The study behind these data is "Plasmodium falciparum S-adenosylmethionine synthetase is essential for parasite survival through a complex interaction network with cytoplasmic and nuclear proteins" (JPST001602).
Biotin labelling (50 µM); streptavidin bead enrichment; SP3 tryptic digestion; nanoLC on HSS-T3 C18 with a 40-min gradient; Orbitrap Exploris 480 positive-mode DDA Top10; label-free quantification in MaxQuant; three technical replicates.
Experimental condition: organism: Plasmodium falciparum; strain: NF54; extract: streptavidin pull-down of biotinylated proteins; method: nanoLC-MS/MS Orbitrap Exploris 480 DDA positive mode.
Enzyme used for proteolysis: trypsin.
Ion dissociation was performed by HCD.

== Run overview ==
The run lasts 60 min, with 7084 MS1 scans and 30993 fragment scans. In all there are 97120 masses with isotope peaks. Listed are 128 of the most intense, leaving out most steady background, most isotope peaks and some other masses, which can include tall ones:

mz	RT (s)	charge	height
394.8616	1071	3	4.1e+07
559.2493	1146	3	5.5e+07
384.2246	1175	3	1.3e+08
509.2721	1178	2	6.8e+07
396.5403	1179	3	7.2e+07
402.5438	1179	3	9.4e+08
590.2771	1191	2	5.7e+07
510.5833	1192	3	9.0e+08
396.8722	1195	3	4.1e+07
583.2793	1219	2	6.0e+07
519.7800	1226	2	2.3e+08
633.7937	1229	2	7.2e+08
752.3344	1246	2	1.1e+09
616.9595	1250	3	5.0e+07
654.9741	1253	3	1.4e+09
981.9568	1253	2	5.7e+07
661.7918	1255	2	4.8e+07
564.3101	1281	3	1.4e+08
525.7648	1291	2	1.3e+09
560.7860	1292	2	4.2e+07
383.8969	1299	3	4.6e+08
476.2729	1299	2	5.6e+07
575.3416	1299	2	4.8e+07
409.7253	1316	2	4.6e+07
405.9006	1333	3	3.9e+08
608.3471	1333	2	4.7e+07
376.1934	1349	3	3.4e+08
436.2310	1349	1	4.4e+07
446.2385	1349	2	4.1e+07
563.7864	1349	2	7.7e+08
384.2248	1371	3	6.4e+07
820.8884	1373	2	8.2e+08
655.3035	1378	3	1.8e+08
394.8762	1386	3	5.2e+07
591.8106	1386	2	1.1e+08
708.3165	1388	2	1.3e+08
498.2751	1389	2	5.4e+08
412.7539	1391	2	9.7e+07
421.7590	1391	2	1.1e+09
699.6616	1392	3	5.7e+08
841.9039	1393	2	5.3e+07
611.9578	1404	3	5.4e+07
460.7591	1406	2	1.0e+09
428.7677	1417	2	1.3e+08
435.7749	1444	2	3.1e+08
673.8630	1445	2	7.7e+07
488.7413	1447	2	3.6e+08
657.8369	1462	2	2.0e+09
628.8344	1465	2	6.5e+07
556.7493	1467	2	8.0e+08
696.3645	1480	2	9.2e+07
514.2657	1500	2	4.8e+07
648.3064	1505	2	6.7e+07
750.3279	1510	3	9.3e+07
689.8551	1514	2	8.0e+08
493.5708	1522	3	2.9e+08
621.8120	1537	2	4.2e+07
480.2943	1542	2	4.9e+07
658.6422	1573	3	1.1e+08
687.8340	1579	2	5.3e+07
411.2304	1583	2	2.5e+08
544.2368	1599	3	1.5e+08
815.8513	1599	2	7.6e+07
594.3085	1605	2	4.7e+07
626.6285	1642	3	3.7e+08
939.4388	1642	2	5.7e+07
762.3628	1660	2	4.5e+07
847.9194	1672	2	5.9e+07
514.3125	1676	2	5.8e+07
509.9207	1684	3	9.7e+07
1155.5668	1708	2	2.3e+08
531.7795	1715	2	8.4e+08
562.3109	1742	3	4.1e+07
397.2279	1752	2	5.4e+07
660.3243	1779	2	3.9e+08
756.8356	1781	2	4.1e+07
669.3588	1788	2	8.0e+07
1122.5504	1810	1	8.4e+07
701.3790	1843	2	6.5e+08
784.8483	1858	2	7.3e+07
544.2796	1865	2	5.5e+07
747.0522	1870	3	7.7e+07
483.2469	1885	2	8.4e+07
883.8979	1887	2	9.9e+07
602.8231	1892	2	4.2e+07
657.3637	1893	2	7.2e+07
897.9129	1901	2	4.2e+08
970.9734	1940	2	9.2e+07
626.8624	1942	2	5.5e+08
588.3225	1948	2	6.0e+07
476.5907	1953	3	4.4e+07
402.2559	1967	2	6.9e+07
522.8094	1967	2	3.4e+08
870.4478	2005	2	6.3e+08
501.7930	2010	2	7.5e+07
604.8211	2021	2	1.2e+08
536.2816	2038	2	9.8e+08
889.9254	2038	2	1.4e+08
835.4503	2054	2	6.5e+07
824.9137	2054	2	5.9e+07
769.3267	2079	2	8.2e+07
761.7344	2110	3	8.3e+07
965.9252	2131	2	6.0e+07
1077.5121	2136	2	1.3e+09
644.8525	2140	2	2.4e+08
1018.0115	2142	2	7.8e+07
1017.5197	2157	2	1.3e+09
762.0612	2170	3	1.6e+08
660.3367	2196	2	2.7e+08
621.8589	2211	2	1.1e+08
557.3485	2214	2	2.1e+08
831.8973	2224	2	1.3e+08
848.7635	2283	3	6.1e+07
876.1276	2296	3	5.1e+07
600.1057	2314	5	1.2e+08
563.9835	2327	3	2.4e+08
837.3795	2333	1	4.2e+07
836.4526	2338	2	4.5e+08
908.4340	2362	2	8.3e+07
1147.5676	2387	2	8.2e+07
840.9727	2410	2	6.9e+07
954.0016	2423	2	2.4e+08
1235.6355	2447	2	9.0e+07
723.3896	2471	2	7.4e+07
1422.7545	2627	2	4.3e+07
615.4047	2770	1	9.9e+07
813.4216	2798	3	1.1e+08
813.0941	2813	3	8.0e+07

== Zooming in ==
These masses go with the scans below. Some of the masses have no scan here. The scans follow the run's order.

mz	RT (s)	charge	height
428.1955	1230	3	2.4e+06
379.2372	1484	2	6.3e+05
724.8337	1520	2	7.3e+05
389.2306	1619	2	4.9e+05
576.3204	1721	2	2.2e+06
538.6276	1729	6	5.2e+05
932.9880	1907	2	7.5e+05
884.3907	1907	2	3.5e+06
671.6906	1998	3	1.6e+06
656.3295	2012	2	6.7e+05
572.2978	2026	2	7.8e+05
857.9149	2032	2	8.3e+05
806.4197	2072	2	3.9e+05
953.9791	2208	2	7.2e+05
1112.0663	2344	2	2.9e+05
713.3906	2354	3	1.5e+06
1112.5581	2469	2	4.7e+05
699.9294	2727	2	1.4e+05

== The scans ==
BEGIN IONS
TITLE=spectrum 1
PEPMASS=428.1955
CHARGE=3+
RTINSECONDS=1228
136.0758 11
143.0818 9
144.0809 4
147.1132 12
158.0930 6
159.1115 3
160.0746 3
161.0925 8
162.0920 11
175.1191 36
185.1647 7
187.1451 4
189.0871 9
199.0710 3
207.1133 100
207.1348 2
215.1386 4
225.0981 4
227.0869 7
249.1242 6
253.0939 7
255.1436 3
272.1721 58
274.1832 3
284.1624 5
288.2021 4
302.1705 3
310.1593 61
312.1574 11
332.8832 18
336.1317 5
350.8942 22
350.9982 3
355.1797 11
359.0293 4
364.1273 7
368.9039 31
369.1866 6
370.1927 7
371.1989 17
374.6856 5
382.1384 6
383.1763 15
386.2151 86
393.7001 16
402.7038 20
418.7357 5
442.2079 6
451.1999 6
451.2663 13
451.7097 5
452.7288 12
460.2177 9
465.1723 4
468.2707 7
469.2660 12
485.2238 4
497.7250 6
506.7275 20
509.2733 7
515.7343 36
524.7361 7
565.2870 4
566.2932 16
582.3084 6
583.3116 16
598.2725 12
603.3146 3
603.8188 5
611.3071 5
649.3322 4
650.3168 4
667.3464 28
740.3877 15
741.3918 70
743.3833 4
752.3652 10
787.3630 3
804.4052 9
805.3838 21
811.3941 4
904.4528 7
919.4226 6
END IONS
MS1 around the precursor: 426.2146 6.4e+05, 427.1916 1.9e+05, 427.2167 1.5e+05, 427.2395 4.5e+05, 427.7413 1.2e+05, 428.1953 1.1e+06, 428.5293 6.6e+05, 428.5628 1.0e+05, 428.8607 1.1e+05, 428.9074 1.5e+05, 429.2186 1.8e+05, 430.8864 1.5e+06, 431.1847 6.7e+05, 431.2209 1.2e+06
Peptide: SFEDHTDYIR (prob. 0.99)
Peak labels: immonium Y (136.0758), y1-NH3 (158.0930), y1 (175.1191), a2 (207.1133), y2 (288.2021), EDH-H2O internal (364.1273), EDH internal (382.1384), y6-H2O++ (393.7001), y6++ (402.7038), y3 (451.2663), y7++ (460.2177), y8-H2O++ (515.7343), y8++ (524.7361), y4 (566.2932), y9++ (598.2725), y5-H2O (649.3322), y5-NH3 (650.3168), y5 (667.3464), y6 (804.4052), y7 (919.4226)

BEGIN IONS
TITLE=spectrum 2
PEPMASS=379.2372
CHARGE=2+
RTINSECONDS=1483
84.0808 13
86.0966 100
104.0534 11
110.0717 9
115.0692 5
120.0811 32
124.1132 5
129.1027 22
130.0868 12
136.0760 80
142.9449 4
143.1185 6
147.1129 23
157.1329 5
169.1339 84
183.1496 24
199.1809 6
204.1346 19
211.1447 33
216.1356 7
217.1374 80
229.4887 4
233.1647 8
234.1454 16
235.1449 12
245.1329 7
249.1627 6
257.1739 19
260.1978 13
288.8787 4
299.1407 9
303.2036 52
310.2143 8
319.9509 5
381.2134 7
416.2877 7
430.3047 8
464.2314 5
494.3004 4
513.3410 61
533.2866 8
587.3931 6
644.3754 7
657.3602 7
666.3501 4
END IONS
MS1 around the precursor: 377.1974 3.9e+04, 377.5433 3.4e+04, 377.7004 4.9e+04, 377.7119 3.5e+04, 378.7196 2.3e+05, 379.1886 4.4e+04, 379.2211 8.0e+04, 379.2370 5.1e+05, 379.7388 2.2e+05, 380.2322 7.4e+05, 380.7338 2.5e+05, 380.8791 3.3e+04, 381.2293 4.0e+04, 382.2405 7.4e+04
Peptide: IMPIVGK (prob. 0.99)
Peak labels: immonium K-NH3 (84.0808), immonium L/I (86.0966), immonium M (104.0534), y1-H2O (129.1027), y1-NH3 (130.0868), y1 (147.1129), PI-CO internal (183.1496), y2 (204.1346), PI internal (211.1447), a2 (217.1374), b2 (245.1329), y5++ (257.1739), y3 (303.2036), PIV internal (310.2143), y4 (416.2877), y5 (513.3410), y6 (644.3754)

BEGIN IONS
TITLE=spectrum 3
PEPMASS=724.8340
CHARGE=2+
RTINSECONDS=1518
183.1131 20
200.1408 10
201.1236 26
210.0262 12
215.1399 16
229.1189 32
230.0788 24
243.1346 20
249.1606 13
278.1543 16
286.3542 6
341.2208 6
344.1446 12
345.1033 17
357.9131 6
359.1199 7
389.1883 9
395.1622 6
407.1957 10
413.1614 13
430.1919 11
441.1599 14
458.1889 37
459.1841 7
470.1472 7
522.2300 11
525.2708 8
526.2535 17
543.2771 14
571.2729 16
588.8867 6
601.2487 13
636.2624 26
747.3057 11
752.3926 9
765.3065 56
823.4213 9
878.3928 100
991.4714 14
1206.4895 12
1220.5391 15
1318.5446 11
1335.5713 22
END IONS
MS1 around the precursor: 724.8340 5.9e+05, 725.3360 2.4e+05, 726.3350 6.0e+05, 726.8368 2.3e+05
Peptide: IDDNIIENDEMK (prob. 0.99)
Peak labels: a2 (201.1236), IE-CO internal (215.1399), b2 (229.1189), DN internal (230.0788), IE internal (243.1346), y2 (278.1543), NII internal (341.2208), b3 (344.1446), DDN internal (345.1033), END internal (359.1199), y3-H2O (389.1883), y3 (407.1957), a4 (430.1919), b4-NH3 (441.1599), b4 (458.1889), y4 (522.2300), a5 (543.2771), b5 (571.2729), y5 (636.2624), y6-H2O (747.3057), y6 (765.3065), y7 (878.3928), y8 (991.4714), y10 (1220.5391), y11-NH3 (1318.5446), y11 (1335.5713)

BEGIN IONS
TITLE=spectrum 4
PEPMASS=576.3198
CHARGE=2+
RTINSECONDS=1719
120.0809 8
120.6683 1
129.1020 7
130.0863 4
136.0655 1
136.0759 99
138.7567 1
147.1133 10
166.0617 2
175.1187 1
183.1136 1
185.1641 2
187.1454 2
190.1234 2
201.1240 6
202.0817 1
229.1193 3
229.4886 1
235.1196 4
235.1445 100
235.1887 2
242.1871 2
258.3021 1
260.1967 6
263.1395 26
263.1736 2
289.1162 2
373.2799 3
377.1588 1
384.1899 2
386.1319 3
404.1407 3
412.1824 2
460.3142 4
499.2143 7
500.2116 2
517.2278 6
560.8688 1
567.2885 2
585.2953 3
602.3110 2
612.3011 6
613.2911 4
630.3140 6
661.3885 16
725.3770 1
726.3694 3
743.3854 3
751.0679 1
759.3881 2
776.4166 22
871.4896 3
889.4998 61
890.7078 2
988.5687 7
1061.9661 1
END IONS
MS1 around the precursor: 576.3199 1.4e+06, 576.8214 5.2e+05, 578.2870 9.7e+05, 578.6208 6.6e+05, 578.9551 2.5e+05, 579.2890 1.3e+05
Peptide: YVLDSNSLIK (prob. 0.99)
Peak labels: y1-H2O (129.1020), y1-NH3 (130.0863), immonium Y (136.0759), y1 (147.1133), SL-H2O internal (183.1136), SL internal (201.1240), SN internal (202.0817), LD internal (229.1193), a2 (235.1445), y2-H2O (242.1871), y2 (260.1967), b2 (263.1395), SNS internal (289.1162), y3 (373.2799), DSNS internal (404.1407), y4 (460.3142), y6 (661.3885), y7-NH3 (759.3881), y7 (776.4166), y8-H2O (871.4896), y8 (889.4998), y9 (988.5687)

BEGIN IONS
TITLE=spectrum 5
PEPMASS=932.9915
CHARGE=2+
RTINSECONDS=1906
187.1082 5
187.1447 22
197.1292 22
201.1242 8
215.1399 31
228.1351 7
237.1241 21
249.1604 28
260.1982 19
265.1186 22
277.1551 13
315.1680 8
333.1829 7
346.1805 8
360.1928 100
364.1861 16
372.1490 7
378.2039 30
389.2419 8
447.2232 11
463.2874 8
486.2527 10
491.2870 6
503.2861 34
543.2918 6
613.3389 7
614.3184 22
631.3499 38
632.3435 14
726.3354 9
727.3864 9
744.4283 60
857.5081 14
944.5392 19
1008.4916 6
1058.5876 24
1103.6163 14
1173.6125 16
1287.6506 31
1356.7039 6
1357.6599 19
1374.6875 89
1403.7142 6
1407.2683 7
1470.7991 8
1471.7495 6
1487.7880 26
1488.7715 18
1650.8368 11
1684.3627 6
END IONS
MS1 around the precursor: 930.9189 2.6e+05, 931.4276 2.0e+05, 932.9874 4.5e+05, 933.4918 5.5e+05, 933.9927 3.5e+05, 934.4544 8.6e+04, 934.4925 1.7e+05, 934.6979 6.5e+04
Peptide: ITYLSNDNSIIQNELK (prob. 0.99)
Peak labels: a2 (187.1447), b2-H2O (197.1292), LS internal (201.1242), b2 (215.1399), TY-CO internal (237.1241), YL-CO internal (249.1604), y2 (260.1982), TY internal (265.1186), YL internal (277.1551), LSN internal (315.1680), YLS-H2O internal (346.1805), b3-H2O (360.1928), YLS internal (364.1861), b3 (378.2039), y3 (389.2419), y4-NH3 (486.2527), b4 (491.2870), y4 (503.2861), y5-H2O (613.3389), y5-NH3 (614.3184), y5 (631.3499), y6 (744.4283), y7 (857.5081), y8 (944.5392), y9 (1058.5876), y10 (1173.6125), y11 (1287.6506), y12-NH3 (1357.6599), y12 (1374.6875), y13 (1487.7880), y14 (1650.8368)

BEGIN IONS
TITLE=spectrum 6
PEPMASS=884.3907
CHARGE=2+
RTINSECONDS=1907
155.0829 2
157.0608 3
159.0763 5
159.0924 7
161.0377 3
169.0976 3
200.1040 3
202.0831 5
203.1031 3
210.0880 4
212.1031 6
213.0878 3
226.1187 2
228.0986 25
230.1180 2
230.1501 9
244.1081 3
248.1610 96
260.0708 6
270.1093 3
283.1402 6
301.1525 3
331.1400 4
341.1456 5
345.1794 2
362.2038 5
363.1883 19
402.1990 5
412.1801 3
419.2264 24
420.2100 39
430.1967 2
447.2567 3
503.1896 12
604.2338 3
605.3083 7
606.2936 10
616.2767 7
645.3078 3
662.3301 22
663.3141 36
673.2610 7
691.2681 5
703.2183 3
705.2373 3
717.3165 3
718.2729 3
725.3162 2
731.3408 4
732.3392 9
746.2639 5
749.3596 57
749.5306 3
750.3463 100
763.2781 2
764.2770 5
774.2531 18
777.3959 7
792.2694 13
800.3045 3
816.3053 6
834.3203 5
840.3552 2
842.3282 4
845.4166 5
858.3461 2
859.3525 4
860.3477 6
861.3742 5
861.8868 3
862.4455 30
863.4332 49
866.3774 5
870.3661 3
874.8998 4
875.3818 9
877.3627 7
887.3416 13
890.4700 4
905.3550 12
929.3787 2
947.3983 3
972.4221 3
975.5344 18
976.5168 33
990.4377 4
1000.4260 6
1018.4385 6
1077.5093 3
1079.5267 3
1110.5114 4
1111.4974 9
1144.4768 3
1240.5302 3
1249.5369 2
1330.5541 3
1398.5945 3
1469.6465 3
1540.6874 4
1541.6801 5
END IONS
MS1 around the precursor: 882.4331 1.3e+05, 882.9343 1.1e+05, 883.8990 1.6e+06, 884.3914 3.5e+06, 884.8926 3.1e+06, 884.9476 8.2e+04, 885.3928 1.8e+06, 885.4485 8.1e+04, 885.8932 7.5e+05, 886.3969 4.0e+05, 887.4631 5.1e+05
Peptide: unidentified

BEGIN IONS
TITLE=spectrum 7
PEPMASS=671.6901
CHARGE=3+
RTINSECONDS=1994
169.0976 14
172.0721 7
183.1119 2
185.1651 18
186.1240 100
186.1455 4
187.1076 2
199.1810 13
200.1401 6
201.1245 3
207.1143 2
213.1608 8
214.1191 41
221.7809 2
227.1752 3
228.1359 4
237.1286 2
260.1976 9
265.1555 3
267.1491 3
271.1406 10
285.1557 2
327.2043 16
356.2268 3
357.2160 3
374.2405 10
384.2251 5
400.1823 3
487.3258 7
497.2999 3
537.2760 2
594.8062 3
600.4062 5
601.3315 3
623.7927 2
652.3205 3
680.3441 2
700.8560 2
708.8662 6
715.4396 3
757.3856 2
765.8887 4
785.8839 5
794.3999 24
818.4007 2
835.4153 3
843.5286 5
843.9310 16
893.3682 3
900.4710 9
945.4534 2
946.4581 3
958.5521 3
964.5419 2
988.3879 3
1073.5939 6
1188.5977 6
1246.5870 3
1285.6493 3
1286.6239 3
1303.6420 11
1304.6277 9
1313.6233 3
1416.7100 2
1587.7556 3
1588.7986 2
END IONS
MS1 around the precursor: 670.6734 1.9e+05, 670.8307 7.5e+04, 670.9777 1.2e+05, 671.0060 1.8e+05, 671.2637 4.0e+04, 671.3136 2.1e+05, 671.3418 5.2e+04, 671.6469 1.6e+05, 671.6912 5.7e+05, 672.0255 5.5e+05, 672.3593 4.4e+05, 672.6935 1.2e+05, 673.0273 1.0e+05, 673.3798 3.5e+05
Peptide: NVIVGNLDDDDKDILNLK (prob. 0.99)
Peak labels: GN internal (172.0721), VI-CO internal (185.1651), a2 (186.1240), IL-CO internal (199.1810), NL-CO internal (200.1401), VI internal (213.1608), b2 (214.1191), IL internal (227.1752), NL internal (228.1359), y2 (260.1976), VGN internal (271.1406), GNL internal (285.1557), b3 (327.2043), y3-H2O (356.2268), y3-NH3 (357.2160), y3 (374.2405), IVGN internal (384.2251), GNLD internal (400.1823), y4 (487.3258), y10++ (594.8062), y5 (600.4062), y11++ (652.3205), y12++ (708.8662), y6 (715.4396), y13-NH3++ (757.3856), y13++ (765.8887), y14-NH3++ (785.8839), y14++ (794.3999), y15-NH3++ (835.4153), y7 (843.5286), y15++ (843.9310), y16++ (900.4710), y8 (958.5521), y9 (1073.5939), y10 (1188.5977), y11-H2O (1285.6493), y11-NH3 (1286.6239), y11 (1303.6420), y12 (1416.7100)

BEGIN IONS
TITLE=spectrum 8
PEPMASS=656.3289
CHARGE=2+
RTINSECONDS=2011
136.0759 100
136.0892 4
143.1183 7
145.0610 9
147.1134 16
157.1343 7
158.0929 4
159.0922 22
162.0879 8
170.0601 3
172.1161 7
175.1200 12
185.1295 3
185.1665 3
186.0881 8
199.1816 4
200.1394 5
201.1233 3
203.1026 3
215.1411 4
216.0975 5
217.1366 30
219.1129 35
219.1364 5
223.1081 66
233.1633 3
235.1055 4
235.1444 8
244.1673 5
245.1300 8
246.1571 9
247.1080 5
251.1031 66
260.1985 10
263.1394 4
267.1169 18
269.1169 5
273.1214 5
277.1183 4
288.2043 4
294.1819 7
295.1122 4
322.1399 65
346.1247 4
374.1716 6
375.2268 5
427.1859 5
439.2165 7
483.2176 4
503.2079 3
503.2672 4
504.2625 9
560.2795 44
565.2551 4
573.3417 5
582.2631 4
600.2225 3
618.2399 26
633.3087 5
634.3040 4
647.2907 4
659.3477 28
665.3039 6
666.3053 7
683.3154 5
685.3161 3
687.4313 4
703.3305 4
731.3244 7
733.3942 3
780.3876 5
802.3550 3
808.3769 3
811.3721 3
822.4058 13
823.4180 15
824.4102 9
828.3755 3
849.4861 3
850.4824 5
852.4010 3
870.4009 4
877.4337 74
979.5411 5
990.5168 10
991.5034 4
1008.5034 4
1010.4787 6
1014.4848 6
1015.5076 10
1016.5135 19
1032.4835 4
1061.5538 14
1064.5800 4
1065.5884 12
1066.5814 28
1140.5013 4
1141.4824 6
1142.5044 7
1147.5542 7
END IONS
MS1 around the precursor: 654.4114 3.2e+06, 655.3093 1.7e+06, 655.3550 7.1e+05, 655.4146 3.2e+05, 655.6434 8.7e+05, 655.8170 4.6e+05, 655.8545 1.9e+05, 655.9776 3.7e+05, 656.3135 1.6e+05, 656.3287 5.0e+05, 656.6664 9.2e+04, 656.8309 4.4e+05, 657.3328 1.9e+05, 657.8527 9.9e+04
Peptide: SYALPFEEDIK (prob. 0.99)
Peak labels: immonium Y (136.0759), y1 (147.1134), AL-CO internal (157.1343), AL internal (185.1295), a2 (223.1081), PF internal (245.1300), b2 (251.1031), y2 (260.1985), FE internal (277.1183), b3 (322.1399), PFE internal (374.1716), y3 (375.2268), y7++ (439.2165), y4 (504.2625), PFEED internal (618.2399), y5 (633.3087), PFEEDI internal (731.3244), y6 (780.3876), b7 (808.3769), y7 (877.4337), y8 (990.5168), y9 (1061.5538)

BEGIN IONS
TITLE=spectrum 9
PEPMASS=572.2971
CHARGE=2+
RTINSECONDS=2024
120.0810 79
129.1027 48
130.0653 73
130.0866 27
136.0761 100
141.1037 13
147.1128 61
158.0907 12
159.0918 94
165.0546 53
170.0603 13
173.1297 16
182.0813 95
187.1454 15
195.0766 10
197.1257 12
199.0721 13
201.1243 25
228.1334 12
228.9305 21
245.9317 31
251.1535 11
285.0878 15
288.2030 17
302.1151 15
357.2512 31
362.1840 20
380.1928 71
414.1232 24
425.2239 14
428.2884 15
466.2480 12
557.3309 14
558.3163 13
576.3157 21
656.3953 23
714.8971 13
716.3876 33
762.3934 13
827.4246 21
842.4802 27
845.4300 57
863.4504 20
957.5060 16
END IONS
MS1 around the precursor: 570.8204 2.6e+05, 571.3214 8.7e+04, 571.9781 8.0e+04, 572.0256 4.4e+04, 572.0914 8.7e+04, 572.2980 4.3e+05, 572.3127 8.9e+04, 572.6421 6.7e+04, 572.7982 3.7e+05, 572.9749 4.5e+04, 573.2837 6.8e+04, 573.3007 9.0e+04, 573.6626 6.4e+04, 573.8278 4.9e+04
Peptide: WDWVEAPIK (prob. 0.99)
Peak labels: y1-H2O (129.1027), y1-NH3 (130.0866), y1 (147.1128), immonium W (159.0918), b2 (302.1151), y3 (357.2512), y4 (428.2884), y5 (557.3309), y6 (656.3953), y7 (842.4802), y8 (957.5060)

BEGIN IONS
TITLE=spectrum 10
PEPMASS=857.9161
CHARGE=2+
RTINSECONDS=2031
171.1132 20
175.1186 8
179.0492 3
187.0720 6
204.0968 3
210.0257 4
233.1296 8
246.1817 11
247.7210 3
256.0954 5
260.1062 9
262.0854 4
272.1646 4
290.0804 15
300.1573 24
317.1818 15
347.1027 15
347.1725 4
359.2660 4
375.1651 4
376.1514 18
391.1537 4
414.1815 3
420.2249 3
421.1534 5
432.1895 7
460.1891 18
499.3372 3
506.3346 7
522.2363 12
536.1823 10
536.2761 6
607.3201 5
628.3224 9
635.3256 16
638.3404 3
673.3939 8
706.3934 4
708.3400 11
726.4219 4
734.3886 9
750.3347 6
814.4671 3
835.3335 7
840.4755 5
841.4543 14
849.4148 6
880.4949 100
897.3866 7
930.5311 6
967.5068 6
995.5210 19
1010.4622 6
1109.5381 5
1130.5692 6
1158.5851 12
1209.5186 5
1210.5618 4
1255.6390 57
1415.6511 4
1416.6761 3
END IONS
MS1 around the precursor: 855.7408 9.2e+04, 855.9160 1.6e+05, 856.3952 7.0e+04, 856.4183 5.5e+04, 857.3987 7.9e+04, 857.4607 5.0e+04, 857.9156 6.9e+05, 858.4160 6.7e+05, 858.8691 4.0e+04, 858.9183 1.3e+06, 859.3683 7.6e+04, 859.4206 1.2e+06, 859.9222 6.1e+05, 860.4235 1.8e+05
Peptide: LGEC(+57.02)PYDPGGYFIVK (prob. 0.99)
Peak labels: b2 (171.1132), GE internal (187.0720), y2 (246.1817), EC(+57.02)-CO internal (262.0854), a3 (272.1646), EC(+57.02) internal (290.0804), b3 (300.1573), GEC(+57.02) internal (347.1027), y3 (359.2660), PGGY internal (375.1651), PYD internal (376.1514), C(+57.02)PY internal (421.1534), a4 (432.1895), b4 (460.1891), y4 (506.3346), PGGYF internal (522.2363), C(+57.02)PYD internal (536.1823), y11++ (628.3224), y12++ (708.3400), y6 (726.4219), b7 (835.3335), y8 (880.4949), y9 (995.5210), y10 (1158.5851), y11 (1255.6390)

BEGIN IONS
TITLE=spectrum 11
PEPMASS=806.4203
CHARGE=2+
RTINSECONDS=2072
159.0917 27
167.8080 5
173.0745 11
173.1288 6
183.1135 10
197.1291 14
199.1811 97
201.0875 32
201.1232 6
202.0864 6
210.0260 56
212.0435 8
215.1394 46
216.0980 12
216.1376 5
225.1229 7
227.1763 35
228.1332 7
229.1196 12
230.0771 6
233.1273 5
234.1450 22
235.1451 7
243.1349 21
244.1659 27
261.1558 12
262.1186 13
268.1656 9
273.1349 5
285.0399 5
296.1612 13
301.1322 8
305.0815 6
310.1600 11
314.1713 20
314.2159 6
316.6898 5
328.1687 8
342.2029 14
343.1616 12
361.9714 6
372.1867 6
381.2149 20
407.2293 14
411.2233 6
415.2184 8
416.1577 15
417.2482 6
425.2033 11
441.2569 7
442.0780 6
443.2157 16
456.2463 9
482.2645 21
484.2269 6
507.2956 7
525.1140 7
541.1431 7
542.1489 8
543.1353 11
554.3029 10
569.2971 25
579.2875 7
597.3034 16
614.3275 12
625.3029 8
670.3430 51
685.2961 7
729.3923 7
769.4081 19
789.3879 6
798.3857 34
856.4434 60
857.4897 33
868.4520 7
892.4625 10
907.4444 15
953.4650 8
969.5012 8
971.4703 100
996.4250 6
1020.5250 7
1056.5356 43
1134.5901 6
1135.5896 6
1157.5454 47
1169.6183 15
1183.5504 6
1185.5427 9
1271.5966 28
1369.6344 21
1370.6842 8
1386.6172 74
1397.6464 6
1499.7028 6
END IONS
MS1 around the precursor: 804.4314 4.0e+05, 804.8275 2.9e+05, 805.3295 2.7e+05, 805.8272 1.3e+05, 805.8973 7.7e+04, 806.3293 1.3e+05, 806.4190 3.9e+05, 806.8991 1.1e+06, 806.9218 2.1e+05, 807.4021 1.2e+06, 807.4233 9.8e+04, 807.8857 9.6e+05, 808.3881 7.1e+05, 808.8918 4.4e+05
Peptide: ELAEISTSNLFYPK (prob. 0.99)
Peak labels: a2 (215.1394), b2-H2O (225.1229), b2 (243.1349), y2 (244.1659), b3-H2O (296.1612), b3 (314.1713), y3 (407.2293), a4 (415.2184), b4-H2O (425.2033), b4 (443.2157), y4 (554.3029), y7 (868.4520), y8 (969.5012), y9 (1056.5356), y10 (1169.6183)

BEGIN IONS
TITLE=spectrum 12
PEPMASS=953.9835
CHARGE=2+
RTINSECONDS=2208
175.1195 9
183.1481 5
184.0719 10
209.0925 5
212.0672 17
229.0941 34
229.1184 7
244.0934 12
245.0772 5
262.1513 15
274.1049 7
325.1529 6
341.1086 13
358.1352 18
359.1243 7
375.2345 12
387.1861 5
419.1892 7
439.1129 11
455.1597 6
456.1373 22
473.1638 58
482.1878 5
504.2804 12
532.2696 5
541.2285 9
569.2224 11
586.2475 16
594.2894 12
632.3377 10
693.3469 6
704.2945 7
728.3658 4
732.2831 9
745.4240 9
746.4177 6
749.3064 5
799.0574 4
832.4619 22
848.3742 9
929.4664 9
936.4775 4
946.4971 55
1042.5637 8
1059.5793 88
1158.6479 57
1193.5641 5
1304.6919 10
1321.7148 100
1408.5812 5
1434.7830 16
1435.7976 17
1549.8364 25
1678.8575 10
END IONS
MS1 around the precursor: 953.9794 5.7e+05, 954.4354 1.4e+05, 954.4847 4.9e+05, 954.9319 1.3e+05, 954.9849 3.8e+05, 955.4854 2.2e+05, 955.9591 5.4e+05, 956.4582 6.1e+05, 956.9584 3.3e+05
Peptide: NNEDIYVLNSLQEISR (prob. 0.99)
Peak labels: y1 (175.1195), b2-NH3 (212.0672), b2 (229.0941), DI internal (229.1184), NE internal (244.0934), ED internal (245.0772), y2 (262.1513), b3-NH3 (341.1086), b3 (358.1352), y3 (375.2345), b4-H2O (455.1597), b4-NH3 (456.1373), b4 (473.1638), y4 (504.2804), b5-NH3 (569.2224), b5 (586.2475), y5 (632.3377), b6-NH3 (732.2831), y6 (745.4240), b6 (749.3064), y7 (832.4619), b7 (848.3742), y8-NH3 (929.4664), y8 (946.4971), y9-NH3 (1042.5637), y9 (1059.5793), y10 (1158.6479), y11-NH3 (1304.6919), y11 (1321.7148), y12 (1434.7830), y12 iso1 (1435.7976), y13 (1549.8364), y14 (1678.8575)

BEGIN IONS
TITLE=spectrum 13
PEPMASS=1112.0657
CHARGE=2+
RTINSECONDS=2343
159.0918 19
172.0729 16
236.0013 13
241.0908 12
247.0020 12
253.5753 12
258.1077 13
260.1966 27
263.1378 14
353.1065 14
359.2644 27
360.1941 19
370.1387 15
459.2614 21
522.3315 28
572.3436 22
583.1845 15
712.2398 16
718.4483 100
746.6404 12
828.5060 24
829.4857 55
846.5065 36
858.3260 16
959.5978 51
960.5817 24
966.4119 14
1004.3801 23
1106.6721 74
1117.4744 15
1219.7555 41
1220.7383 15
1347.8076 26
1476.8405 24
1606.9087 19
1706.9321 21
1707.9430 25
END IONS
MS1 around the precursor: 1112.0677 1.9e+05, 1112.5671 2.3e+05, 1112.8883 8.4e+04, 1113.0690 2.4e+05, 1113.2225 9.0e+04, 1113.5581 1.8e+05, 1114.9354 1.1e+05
Peptide: NGSEETEEQLFIQPVYVLK (prob. 0.99)
Peak labels: b2 (172.0729), b3-H2O (241.0908), EQ internal (258.1077), y2 (260.1966), VY internal (263.1378), y3 (359.2644), PVY internal (360.1941), b4-H2O (370.1387), PVYV internal (459.2614), y4 (522.3315), PVYVL internal (572.3436), y6 (718.4483), y7-NH3 (829.4857), y7 (846.5065), b8-H2O (858.3260), y8 (959.5978), b9 (1004.3801), y9 (1106.6721), b10 (1117.4744), y10 (1219.7555), y11 (1347.8076), y12 (1476.8405), y14 (1706.9321), y14 iso1 (1707.9430)

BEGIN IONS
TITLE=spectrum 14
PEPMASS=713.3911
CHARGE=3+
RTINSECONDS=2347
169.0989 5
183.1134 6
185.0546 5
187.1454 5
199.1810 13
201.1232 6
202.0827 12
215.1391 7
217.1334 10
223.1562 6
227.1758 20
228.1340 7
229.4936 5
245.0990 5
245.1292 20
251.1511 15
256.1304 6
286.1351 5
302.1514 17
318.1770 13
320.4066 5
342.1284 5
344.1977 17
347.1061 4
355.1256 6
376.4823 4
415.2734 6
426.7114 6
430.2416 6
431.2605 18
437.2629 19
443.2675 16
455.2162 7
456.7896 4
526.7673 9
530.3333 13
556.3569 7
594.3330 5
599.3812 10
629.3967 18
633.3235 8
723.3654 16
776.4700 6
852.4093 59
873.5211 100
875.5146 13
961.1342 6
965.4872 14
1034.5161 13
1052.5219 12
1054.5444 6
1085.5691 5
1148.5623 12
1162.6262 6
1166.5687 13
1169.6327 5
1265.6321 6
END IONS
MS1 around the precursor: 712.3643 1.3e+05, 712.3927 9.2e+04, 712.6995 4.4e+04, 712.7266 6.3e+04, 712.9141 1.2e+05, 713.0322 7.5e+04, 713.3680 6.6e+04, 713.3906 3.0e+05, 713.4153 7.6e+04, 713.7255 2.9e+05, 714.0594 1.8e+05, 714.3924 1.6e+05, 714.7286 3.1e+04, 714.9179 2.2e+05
Peptide: HLLETEELSNVPFVVLGNK (prob. 0.99)
Peak labels: LS-H2O internal (183.1134), LL-CO internal (199.1810), LS internal (201.1232), SN internal (202.0827), PF-CO internal (217.1334), a2 (223.1562), LL internal (227.1758), PF internal (245.1292), b2 (251.1511), y3 (318.1770), VPF internal (344.1977), b7++ (426.7114), y4 (431.2605), y8++ (437.2629), VPFV internal (443.2675), b9++ (526.7673), y5 (530.3333), b5 (594.3330), y6 (629.3967), b11++ (633.3235), b6 (723.3654), y7 (776.4700), b7 (852.4093), y8 (873.5211), b8 (965.4872), b9-H2O (1034.5161), b9 (1052.5219), b10-H2O (1148.5623), b10 (1166.5687), b11 (1265.6321)

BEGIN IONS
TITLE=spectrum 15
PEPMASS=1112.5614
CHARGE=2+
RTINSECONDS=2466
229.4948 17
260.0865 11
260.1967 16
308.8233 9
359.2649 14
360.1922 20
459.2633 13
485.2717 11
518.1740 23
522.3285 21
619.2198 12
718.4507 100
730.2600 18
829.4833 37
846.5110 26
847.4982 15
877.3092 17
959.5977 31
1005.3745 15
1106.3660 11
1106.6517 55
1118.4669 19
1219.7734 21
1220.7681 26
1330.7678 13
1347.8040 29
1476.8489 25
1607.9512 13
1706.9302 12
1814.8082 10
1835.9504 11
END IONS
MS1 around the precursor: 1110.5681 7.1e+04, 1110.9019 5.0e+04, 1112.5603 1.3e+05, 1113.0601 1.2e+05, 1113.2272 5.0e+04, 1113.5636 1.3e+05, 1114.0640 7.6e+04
Relative to scan 13, this peptide measures about 0.99 Da heavier. Recurring here: that scan's y4, y6, y7, y8, y9, y11, y12 and y14. Shifted by that mass: that scan's b9 to 1005.3745, b10 to 1118.4669.
Peptide: N(+0.98)GSEETEEQLFIQPVYVLK (prob. 0.98)
Peak labels: b3 (260.0865), y2 (260.1967), y3 (359.2649), PVY internal (360.1922), PVYV internal (459.2633), b5 (518.1740), y4 (522.3285), b6 (619.2198), y6 (718.4507), b7-H2O (730.2600), y7-NH3 (829.4833), y7 (846.5110), b8 (877.3092), y8 (959.5977), b9 (1005.3745), y9 (1106.6517), b10 (1118.4669), y11-NH3 (1330.7678), y11 (1347.8040), y12 (1476.8489), y14 (1706.9302), y15 (1835.9504)

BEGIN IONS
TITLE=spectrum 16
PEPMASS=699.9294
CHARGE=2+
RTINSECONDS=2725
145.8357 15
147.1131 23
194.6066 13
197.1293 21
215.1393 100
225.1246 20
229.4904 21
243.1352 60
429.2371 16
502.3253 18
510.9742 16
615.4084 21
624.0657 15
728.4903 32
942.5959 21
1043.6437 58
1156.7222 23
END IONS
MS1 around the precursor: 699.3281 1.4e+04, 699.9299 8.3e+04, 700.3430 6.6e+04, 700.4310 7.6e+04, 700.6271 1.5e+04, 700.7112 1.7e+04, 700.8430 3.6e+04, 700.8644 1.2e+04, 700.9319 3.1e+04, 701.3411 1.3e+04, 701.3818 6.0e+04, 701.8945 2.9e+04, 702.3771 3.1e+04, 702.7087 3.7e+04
Peptide: ELITDVIILELK (prob. 0.99)
Peak labels: y1 (147.1131), a2 (215.1393), b2-H2O (225.1246), b2 (243.1352), ITDV internal (429.2371), y4 (502.3253), y5 (615.4084), y6 (728.4903), y8 (942.5959), y9 (1043.6437), y10 (1156.7222)

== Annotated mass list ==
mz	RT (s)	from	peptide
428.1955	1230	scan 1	SFEDHTDYIR
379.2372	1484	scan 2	IMPIVGK
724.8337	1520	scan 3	IDDNIIENDEMK
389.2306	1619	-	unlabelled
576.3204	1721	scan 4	YVLDSNSLIK
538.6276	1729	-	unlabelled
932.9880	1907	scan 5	ITYLSNDNSIIQNELK
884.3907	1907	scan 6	unlabelled
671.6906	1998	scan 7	NVIVGNLDDDDKDILNLK
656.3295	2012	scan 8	SYALPFEEDIK
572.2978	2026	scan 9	WDWVEAPIK
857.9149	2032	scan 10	LGEC(+57.02)PYDPGGYFIVK
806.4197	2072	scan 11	ELAEISTSNLFYPK
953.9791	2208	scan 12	NNEDIYVLNSLQEISR
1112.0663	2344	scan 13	NGSEETEEQLFIQPVYVLK
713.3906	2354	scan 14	HLLETEELSNVPFVVLGNK
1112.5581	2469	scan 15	N(+0.98)GSEETEEQLFIQPVYVLK
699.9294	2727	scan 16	ELITDVIILELK